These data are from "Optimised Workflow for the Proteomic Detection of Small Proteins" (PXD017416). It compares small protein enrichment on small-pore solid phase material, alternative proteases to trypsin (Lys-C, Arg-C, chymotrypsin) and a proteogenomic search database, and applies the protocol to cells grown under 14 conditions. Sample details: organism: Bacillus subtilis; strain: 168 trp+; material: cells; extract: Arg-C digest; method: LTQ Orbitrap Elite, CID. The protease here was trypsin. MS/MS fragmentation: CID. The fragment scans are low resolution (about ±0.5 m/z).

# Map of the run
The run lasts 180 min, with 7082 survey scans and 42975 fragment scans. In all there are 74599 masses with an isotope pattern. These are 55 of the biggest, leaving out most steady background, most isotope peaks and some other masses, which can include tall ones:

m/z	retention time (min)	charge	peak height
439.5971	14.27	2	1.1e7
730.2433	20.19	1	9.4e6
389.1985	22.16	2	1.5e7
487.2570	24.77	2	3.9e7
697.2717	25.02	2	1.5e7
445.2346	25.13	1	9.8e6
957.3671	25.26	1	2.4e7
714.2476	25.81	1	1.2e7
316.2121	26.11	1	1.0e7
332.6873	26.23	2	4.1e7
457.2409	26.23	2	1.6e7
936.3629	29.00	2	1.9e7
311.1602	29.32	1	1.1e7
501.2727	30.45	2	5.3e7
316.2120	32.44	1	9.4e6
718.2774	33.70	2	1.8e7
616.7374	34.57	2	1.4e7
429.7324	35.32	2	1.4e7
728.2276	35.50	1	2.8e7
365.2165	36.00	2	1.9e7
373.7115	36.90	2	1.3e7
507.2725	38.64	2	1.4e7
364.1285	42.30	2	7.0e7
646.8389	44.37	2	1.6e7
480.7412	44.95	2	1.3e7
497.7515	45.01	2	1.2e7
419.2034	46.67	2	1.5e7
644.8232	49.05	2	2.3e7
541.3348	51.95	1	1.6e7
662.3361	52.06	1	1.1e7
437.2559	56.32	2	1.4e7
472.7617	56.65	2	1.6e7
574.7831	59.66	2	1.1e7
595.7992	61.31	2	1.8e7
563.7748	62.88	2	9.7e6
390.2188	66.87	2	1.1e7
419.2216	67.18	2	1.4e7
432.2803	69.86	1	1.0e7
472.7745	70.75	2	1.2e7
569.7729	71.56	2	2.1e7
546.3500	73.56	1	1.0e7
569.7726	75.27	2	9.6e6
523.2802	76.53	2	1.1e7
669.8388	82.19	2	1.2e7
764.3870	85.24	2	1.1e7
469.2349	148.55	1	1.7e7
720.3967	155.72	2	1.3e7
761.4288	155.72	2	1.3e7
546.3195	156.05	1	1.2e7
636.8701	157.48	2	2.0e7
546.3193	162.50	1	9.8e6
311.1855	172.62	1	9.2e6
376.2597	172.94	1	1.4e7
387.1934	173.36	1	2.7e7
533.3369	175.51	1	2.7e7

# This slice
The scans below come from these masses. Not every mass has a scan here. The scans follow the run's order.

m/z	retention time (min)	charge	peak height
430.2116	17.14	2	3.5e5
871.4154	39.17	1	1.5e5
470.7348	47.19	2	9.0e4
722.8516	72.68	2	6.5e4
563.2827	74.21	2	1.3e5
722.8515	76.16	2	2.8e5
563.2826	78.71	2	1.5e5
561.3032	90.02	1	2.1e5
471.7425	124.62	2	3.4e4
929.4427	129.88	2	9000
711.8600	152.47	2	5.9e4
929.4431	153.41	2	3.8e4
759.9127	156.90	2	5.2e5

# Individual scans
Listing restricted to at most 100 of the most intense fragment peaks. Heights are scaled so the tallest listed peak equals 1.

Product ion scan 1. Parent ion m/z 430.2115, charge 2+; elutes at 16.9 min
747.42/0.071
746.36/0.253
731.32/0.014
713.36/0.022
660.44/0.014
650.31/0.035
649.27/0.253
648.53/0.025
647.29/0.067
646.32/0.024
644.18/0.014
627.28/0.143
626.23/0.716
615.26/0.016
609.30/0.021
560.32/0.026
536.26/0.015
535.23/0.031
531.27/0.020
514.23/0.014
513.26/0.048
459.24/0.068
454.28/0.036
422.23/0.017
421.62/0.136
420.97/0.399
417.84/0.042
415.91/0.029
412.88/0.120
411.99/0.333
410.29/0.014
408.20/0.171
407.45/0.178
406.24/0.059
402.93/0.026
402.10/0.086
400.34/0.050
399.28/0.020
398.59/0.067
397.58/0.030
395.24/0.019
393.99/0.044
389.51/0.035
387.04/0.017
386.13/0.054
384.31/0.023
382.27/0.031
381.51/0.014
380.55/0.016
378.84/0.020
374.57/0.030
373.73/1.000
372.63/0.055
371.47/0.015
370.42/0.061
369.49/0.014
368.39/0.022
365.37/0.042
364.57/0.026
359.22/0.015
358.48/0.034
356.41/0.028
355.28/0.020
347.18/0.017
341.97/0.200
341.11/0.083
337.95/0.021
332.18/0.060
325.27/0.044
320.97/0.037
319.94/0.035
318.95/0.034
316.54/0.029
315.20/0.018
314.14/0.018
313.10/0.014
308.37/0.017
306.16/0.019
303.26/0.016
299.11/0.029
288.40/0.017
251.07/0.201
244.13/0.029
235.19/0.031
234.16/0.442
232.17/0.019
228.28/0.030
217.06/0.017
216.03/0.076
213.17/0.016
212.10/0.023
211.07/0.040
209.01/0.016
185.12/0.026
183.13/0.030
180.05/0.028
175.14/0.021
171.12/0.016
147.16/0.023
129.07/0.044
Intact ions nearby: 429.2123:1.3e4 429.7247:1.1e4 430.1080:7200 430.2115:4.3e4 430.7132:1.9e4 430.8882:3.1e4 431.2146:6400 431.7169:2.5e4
What each peak is: 147.16: y1 +K, 234.16: y2 +S, 406.24: y4 +GD, 535.23: y5 +E, 649.27: y6 +N, 746.36: y7 +P, 373.73: y7++, 211.07: b2 +LP, 454.28: b4 +NE, 626.23: b6 +GD, 713.36: b7 +S, 129.07: y1-H2O, 332.18: y3-NH3, 609.30: b6-NH3, 183.13: a2, 420.97: p-H2O++, 627.28: b6 isotope, 650.31: y6 isotope, 747.42: y7 isotope
Hits:
1. LPNEGDSK: 0.99

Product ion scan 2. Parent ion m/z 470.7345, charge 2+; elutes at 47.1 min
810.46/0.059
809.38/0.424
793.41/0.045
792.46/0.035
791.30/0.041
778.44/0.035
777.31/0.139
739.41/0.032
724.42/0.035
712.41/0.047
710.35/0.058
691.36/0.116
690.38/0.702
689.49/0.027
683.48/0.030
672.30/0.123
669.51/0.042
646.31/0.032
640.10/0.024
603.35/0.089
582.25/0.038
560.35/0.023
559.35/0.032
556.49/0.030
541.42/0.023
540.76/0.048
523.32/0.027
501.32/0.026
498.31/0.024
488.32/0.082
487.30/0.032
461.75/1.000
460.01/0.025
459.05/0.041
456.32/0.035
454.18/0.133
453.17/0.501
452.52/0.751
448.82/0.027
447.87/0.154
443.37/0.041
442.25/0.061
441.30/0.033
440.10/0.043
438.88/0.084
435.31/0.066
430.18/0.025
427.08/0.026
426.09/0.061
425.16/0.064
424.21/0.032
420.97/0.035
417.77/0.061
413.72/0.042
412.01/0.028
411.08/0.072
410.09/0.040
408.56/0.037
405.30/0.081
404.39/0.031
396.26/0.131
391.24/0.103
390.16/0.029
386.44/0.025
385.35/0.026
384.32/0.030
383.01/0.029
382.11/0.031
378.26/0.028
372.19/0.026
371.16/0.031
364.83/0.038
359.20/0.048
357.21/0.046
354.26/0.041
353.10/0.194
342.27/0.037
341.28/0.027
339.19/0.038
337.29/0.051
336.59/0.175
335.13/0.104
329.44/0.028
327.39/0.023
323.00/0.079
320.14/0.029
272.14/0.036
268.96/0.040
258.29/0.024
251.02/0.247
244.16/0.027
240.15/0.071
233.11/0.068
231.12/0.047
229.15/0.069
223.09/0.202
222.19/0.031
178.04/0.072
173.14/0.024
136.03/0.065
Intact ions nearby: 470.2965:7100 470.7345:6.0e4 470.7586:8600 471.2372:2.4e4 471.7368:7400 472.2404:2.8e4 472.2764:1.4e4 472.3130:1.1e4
What each peak is: 231.12: y2 +VL, 359.20: y3 +K, 488.32: y4 +E, 603.35: y5 +D, 690.38: y6 +S, 777.31: y7 +S, 251.02: b2 +YS, 453.17: b4 +SD, 582.25: b5 +E, 710.35: b6 +K, 809.38: b7 +V, 405.30: b7++, 341.28: y3-H2O, 342.27: y3-NH3, 672.30: y6-H2O, 233.11: b2-H2O, 320.14: b3-H2O, 223.09: a2, 461.75: p-H2O++, 454.18: b4 isotope, 691.36: y6 isotope, 778.44: y7 isotope, 810.46: b7 isotope
Hits:
1. YSSDEKVL: 0.99

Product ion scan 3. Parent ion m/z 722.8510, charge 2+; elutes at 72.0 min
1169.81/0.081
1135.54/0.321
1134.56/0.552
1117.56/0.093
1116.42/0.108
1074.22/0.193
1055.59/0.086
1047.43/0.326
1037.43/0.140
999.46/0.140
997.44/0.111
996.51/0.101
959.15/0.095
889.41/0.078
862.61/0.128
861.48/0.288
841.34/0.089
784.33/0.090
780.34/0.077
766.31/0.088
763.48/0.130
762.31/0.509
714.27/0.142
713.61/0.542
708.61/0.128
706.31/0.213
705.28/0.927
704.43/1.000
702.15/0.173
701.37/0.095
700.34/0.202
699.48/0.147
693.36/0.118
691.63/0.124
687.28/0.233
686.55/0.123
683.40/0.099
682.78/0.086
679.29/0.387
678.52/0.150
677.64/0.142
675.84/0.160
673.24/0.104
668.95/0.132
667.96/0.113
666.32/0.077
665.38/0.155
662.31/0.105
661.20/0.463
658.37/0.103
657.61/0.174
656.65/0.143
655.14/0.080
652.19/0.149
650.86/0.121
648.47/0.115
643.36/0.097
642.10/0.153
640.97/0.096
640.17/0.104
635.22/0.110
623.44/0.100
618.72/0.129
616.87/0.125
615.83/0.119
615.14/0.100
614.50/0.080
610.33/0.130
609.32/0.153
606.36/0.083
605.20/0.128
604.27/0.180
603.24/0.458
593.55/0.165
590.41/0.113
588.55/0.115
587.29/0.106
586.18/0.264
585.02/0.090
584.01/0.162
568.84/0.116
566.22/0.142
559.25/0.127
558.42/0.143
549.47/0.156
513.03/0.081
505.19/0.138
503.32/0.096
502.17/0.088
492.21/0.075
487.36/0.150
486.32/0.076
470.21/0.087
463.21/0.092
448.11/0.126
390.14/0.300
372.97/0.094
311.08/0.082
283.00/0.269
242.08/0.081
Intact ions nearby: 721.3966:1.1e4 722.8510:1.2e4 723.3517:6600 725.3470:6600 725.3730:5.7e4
What each peak is: 390.14: y3 +DQK, 503.32: y4 +I, 661.20: y6 +GT, 762.31: y7 +T, 861.48: y8 +V, 1047.43: y10 +GE, 1134.56: y11 +S, 311.08: b2 +FY, 584.01: b5 +SGE, 784.33: b7 +VT, 841.34: b8 +G, 486.32: y4-NH3, 566.22: b5-H2O, 766.31: b7-H2O, 1037.43: b10-H2O, 283.00: a2, 655.14: a6, 713.61: p-H2O++, 662.31: y6 isotope, 763.48: y7 isotope, 862.61: y8 isotope, 1135.54: y11 isotope
Hits:
1. FYSGEVTGTIDQK: 0.99

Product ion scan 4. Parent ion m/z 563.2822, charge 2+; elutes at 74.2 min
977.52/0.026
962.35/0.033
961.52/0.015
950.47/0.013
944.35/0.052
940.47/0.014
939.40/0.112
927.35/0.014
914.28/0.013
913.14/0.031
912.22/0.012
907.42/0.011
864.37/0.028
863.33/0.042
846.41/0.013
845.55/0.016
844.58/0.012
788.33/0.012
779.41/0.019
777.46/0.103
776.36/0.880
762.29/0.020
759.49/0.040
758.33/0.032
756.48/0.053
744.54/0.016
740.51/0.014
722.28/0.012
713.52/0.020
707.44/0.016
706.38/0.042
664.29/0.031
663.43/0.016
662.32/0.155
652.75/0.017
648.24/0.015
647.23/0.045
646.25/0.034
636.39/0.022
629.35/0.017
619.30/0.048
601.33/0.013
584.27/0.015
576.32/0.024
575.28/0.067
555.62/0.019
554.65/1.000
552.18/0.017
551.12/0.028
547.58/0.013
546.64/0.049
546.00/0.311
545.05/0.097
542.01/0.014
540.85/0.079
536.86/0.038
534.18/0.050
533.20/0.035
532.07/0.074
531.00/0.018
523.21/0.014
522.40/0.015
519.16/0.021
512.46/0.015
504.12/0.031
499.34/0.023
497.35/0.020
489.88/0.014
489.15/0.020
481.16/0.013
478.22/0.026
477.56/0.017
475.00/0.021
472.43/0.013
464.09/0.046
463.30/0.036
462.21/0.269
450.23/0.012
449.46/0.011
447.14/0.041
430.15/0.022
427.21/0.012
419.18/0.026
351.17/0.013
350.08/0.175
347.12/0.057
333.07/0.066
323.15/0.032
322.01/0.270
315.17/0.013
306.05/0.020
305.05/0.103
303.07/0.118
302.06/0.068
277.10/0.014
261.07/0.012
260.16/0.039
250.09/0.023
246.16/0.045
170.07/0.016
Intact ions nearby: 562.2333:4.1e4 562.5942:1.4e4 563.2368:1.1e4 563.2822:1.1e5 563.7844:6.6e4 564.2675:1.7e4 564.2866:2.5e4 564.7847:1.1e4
What each peak is: 246.16: y2 +VK, 347.12: y3 +T, 462.21: y4 +D, 575.28: y5 +I, 662.32: y6 +S, 776.36: y7 +N, 939.40: y8 +Y, 350.08: b2 +WY, 464.09: b3 +N, 551.12: b4 +S, 664.29: b5 +I, 758.33: y7-H2O, 447.14: b3-NH3, 534.18: b4-NH3, 646.25: b5-H2O, 647.23: b5-NH3, 863.33: b7-NH3, 962.35: b8-NH3, 322.01: a2, 554.65: p-H2O++, 351.17: b2 isotope, 463.30: y4 isotope, 576.32: y5 isotope, 648.24: b5-NH3 isotope, 663.43: y6 isotope, 777.46: y7 isotope, 864.37: b7-NH3 isotope, 940.47: y8 isotope
Hits:
1. WYNSIDTVK: 0.99

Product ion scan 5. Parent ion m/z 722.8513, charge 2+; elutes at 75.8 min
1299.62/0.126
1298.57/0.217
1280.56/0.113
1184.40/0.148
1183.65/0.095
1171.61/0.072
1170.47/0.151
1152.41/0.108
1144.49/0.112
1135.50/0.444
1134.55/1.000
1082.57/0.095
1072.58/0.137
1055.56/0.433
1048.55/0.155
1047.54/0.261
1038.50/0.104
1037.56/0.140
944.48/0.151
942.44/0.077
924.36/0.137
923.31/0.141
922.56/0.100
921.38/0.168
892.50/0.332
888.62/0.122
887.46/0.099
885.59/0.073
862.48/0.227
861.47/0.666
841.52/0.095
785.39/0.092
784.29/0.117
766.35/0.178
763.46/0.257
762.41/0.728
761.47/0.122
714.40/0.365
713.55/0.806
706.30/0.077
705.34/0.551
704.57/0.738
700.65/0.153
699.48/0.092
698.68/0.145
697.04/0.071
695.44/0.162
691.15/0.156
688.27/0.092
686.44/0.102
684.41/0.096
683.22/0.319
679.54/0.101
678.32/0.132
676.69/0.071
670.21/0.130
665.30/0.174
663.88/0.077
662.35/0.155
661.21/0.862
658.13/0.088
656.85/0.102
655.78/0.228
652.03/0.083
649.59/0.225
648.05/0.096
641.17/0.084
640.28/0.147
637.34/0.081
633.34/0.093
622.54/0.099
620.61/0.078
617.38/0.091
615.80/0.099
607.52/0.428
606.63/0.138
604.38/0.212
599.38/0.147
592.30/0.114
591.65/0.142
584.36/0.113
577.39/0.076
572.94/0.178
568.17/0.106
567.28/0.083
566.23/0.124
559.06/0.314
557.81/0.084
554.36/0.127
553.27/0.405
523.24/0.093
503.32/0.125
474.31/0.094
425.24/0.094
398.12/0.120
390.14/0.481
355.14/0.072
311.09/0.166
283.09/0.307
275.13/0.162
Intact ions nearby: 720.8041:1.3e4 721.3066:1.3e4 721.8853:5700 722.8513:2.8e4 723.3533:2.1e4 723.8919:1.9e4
Same precursor as scan 3, but 4 min later. The peaks in common include that scan's b7, y3, y4, y6, y7, y8, y10 and y11.
What each peak is: 275.13: y2 +QK, 390.14: y3 +D, 503.32: y4 +I, 604.38: y5 +T, 661.21: y6 +G, 762.41: y7 +T, 861.47: y8 +V, 1047.54: y10 +GE, 1134.55: y11 +S, 311.09: b2 +FY, 398.12: b3 +S, 584.36: b5 +GE, 683.22: b6 +V, 784.29: b7 +T, 942.44: b9 +GT, 1055.56: b10 +I, 1170.47: b11 +D, 1298.57: b12 +Q, 566.23: b5-H2O, 665.30: b6-H2O, 766.35: b7-H2O, 1037.56: b10-H2O, 283.09: a2, 1280.56: b12-H2O or y12-NH3, 713.55: p-H2O++, 662.35: y6 isotope, 684.41: b6 isotope, 763.46: y7 isotope, 862.48: y8 isotope, 1038.50: b10-H2O isotope, 1048.55: y10 isotope, 1135.50: y11 isotope, 1171.61: b11 isotope, 1299.62: b12 isotope
Hits:
1. FYSGEVTGTIDQK: 0.99

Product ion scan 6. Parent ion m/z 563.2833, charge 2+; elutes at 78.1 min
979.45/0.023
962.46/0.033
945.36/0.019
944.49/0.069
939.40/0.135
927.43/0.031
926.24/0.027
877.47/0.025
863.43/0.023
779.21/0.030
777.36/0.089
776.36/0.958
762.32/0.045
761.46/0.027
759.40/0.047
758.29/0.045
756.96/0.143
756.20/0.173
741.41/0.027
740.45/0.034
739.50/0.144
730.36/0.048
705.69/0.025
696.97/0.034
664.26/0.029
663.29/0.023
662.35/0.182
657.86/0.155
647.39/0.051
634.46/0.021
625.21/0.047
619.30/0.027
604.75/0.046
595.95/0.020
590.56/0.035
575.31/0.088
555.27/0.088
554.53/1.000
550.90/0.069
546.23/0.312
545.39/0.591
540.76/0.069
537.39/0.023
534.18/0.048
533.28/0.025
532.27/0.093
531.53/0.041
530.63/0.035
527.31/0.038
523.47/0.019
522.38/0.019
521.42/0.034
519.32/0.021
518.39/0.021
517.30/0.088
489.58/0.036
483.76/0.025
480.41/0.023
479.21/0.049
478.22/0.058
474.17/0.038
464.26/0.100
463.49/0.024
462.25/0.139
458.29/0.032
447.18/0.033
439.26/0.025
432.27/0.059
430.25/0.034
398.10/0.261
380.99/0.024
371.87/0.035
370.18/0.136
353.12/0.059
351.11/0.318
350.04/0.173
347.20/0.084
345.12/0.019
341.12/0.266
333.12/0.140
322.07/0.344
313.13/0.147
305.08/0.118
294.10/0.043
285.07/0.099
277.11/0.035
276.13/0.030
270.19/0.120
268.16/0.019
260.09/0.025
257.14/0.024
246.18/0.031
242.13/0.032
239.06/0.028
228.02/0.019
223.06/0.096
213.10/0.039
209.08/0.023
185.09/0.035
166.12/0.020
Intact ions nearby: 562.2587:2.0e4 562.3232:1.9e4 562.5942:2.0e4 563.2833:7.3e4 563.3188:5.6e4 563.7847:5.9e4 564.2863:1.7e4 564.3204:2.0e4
The same precursor as scan 4, but 4 min later. Recurring here: scan 4's b5, y2, y3, y4, y5, y6, y7 and y8.
What each peak is: 246.18: y2 +VK, 347.20: y3 +T, 462.25: y4 +D, 575.31: y5 +I, 662.35: y6 +S, 776.36: y7 +N, 939.40: y8 +Y, 350.04: b2 +WY, 464.26: b3 +N, 664.26: b5 +SI, 779.21: b6 +D, 979.45: b8 +TV, 759.40: y7-NH3, 333.12: b2-NH3, 447.18: b3-NH3, 534.18: b4-NH3, 762.32: b6-NH3, 863.43: b7-NH3, 962.46: b8-NH3, 322.07: a2, 554.53: p-H2O++, 663.29: y6 isotope, 777.36: y7 isotope
Hits:
1. WYNSIDTVK: 0.99

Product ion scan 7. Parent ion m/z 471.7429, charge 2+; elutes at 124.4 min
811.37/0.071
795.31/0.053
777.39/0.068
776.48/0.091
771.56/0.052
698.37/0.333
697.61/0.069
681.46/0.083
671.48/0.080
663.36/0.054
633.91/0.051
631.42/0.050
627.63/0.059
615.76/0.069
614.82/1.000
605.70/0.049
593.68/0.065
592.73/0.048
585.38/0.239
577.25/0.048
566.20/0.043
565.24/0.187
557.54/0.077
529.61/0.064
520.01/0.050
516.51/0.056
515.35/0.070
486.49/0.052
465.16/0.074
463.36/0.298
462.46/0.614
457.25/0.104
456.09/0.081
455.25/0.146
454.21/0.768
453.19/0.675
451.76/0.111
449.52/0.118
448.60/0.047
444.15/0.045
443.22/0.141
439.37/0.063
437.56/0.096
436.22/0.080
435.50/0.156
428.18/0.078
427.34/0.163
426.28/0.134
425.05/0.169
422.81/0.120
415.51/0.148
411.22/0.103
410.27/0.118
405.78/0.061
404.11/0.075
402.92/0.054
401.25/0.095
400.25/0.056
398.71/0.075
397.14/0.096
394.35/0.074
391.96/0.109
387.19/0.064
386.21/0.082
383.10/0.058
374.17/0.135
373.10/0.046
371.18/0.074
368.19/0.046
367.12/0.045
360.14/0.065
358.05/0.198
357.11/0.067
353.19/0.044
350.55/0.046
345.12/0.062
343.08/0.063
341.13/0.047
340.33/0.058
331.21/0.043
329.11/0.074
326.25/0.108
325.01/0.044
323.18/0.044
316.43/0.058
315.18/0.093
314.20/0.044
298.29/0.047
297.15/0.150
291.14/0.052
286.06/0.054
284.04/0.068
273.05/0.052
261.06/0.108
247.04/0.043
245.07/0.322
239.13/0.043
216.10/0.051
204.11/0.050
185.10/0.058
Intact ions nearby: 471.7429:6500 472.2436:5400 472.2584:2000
What each peak is: 698.37: y6, 453.19: b4-H2O, 245.07: y2 or b2, 358.05: b3 or y3, 585.38: y5 or b5, 681.46: y6-NH3 or b6-NH3, 462.46: p-H2O++
Hits:
1. EDLLNLPE: 0.85

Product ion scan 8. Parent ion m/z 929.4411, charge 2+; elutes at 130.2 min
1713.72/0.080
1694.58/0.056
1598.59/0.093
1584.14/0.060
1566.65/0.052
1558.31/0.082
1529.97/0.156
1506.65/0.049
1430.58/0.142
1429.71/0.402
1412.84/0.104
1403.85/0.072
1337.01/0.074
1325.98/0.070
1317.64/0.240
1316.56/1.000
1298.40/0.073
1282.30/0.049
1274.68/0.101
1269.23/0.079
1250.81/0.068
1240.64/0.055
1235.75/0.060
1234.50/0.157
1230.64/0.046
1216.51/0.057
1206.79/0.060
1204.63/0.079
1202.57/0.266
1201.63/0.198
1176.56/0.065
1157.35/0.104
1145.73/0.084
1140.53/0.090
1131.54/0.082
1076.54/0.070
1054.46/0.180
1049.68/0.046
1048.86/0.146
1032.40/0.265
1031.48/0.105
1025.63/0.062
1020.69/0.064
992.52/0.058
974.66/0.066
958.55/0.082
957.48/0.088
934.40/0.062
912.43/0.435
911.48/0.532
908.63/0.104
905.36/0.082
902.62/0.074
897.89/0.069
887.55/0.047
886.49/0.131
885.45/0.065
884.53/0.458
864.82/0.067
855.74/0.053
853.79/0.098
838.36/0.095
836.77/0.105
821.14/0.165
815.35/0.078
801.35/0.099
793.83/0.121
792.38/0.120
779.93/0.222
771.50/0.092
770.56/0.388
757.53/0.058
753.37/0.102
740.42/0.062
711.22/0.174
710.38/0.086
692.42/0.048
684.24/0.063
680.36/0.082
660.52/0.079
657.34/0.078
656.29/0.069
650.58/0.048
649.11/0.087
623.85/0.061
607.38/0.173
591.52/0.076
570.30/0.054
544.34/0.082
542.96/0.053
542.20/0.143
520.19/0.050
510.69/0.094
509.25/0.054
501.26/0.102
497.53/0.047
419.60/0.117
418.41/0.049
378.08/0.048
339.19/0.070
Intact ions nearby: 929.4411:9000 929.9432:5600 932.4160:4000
What each peak is: 520.19: y5, 607.38: y6 +S, 770.56: y7 +Y, 884.53: y8 +N, 1031.48: y9 +F, 1201.63: y11 +GL, 1316.56: y12 +N[Deamidated], 1429.71: y13 +I, 836.77: y15++ +NQ, 542.20: b4, 657.34: b5 +N[Deamidated], 974.66: b8 +GLF, 753.37: y7-NH3, 957.48: b8-NH3, 1234.50: b10-NH3, 1566.65: b14-NH3, 771.50: y7 isotope, 885.45: y8 isotope, 1317.64: y12 isotope, 1430.58: y13 isotope
Hits:
1. WNQIN[Deamidated]GLFNYSTGSQK: 0.75

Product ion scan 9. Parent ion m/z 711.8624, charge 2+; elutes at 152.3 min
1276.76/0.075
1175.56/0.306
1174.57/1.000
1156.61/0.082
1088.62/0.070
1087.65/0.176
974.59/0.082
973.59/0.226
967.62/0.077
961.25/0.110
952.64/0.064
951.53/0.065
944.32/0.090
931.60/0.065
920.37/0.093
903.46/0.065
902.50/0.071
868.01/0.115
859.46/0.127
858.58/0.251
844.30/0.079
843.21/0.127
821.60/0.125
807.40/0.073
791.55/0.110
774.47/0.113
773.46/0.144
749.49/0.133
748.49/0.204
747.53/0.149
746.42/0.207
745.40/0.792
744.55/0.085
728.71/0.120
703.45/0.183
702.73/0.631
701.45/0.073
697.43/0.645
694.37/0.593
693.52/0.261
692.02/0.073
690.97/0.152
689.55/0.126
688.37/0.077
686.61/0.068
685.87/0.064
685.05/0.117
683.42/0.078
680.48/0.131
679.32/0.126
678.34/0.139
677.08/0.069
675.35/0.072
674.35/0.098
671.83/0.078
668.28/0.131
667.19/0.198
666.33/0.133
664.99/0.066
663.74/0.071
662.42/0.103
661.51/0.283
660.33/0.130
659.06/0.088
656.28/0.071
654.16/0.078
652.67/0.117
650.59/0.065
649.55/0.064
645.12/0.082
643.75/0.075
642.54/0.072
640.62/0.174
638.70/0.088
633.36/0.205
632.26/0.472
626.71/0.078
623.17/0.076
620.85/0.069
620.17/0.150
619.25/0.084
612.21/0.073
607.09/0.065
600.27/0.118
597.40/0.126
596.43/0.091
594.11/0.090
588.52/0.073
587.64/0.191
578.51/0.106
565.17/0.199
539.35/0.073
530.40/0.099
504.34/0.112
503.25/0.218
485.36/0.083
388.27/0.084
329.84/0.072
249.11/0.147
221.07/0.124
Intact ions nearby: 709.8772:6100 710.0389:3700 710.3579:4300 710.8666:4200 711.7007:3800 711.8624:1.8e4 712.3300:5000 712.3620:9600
What each peak is: 388.27: y3 +LQK, 503.25: y4 +D, 632.26: y5 +E, 745.40: y6 +I, 858.58: y7 +I, 973.59: y8 +D, 1087.65: y9 +N, 1174.57: y10 +S, 661.51: y11++ +F, 249.11: b2 +TF, 565.17: b5 +SND, 678.34: b6 +I, 920.37: b8 +IE, 1156.61: y10-H2O, 660.33: b6-H2O, 773.46: b7-H2O, 902.50: b8-H2O, 221.07: a2, 702.73: p-H2O++, 633.36: y5 isotope, 746.42: y6 isotope, 859.46: y7 isotope, 974.59: y8 isotope, 1088.62: y9 isotope, 1175.56: y10 isotope
Hits:
1. TFSNDIIEDLQK: 0.99

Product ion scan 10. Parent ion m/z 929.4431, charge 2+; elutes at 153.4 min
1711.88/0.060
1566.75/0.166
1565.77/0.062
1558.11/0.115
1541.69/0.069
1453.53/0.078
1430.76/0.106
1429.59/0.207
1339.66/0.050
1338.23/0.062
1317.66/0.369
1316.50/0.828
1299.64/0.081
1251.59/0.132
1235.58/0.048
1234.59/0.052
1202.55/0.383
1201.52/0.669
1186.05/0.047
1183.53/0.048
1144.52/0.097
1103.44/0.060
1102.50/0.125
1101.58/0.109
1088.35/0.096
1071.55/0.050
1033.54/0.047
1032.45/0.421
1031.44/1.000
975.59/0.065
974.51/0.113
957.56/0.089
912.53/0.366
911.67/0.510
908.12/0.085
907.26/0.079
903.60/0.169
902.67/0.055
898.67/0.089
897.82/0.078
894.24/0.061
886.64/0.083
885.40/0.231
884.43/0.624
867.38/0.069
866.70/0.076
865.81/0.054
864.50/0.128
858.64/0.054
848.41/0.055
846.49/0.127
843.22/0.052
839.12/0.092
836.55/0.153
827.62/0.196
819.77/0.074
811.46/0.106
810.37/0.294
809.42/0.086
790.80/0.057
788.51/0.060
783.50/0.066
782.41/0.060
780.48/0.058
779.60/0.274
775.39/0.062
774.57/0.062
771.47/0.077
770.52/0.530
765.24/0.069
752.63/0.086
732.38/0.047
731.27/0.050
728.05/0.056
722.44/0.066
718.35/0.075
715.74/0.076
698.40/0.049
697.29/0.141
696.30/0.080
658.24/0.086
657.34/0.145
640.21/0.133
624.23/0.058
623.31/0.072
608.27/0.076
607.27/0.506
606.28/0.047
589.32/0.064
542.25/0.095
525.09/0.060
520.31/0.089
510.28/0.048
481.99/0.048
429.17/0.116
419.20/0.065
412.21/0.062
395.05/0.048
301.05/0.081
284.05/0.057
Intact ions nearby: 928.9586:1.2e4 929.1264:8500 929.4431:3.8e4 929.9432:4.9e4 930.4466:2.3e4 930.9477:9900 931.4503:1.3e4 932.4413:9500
What each peak is: 419.20: y4, 520.31: y5 +T, 607.27: y6 +S, 770.52: y7 +Y, 884.43: y8 +N, 1031.44: y9 +F, 1144.52: y10 +L, 1201.52: y11 +G, 1316.50: y12 +N[Deamidated], 1429.59: y13 +I, 779.60: y14++ +Q, 836.55: y15++ +N, 301.05: b2 +WN, 429.17: b3 +Q, 542.25: b4 +I, 657.34: b5 +N[Deamidated], 974.51: b8 +GLF, 1088.35: b9 +N, 1251.59: b10 +Y, 1711.88: b15, 589.32: y6-H2O, 867.38: y8-NH3, 1183.53: y11-H2O, 1299.64: y12-NH3, 284.05: b2-NH3, 412.21: b3-NH3, 525.09: b4-NH3, 640.21: b5-NH3, 696.30: b6-H2O, 697.29: b6-NH3, 809.42: b7-H2O, 810.37: b7-NH3, 957.56: b8-NH3, 1071.55: b9-NH3, 1234.59: b10-NH3, 1565.77: b14-H2O, 1566.75: b14-NH3, 827.62: b7 or y15-H2O++, 608.27: y6 isotope, 698.40: b6-NH3 isotope, 771.47: y7 isotope, 811.46: b7-NH3 isotope, 885.40: y8 isotope, 975.59: b8 isotope, 1032.45: y9 isotope, 1202.55: y11 isotope, 1235.58: b10-NH3 isotope, 1317.66: y12 isotope, 1430.76: y13 isotope
Hits:
1. WNQIN[Deamidated]GLFNYSTGSQK: 0.99

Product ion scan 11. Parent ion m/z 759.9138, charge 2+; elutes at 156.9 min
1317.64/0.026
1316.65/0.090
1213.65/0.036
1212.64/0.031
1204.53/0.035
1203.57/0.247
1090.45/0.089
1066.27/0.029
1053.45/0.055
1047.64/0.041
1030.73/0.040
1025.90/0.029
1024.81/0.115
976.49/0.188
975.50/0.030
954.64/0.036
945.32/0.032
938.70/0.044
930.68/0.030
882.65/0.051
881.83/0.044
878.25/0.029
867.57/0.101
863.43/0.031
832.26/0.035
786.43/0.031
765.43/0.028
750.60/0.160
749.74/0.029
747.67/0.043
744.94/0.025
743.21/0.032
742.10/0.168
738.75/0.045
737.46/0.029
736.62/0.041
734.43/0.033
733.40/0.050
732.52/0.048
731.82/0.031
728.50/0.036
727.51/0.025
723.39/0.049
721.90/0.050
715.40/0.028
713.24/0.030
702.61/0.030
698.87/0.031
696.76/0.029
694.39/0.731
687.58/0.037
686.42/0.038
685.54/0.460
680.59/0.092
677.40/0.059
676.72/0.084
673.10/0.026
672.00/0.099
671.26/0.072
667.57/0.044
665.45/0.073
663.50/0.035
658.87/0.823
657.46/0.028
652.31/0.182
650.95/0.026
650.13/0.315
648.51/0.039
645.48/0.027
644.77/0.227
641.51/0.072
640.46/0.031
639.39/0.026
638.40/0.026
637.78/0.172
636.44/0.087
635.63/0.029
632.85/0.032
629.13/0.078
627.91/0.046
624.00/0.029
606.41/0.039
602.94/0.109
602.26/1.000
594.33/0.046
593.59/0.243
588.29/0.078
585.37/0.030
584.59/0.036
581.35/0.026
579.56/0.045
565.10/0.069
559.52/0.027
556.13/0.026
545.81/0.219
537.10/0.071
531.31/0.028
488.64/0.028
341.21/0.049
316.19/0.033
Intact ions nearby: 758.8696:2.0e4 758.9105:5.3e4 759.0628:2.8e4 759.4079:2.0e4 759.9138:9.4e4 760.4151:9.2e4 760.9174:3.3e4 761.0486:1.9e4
What each peak is: 316.19: y3 +IAL, 867.57: y8, 954.64: y9 +S, 652.31: b6, 863.43: b8 +PN, 976.49: b9 +L, 1090.45: b10 +N, 545.81: b10++, 1203.57: b11 +L, 602.26: b11++, 1316.65: b12 +I, 658.87: b12++, 694.39: b13++ +A, 638.40: y6-H2O, 672.00: y12-H2O++, 685.54: b13-H2O++, 1204.53: b11 isotope, 1317.64: b12 isotope
Hits:
1. TGYKDSPNLNLIAL: 0.99

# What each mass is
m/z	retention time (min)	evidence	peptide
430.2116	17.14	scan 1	LPNEGDSK
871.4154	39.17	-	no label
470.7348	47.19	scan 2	YSSDEKVL
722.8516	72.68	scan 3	FYSGEVTGTIDQK
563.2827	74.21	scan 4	WYNSIDTVK
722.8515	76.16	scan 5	FYSGEVTGTIDQK
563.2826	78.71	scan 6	WYNSIDTVK
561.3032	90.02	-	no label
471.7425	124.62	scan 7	EDLLNLPE
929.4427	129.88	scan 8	WNQIN[Deamidated]GLFNYSTGSQK (uncertain)
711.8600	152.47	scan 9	TFSNDIIEDLQK
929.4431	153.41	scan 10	WNQIN[Deamidated]GLFNYSTGSQK
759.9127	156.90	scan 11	TGYKDSPNLNLIAL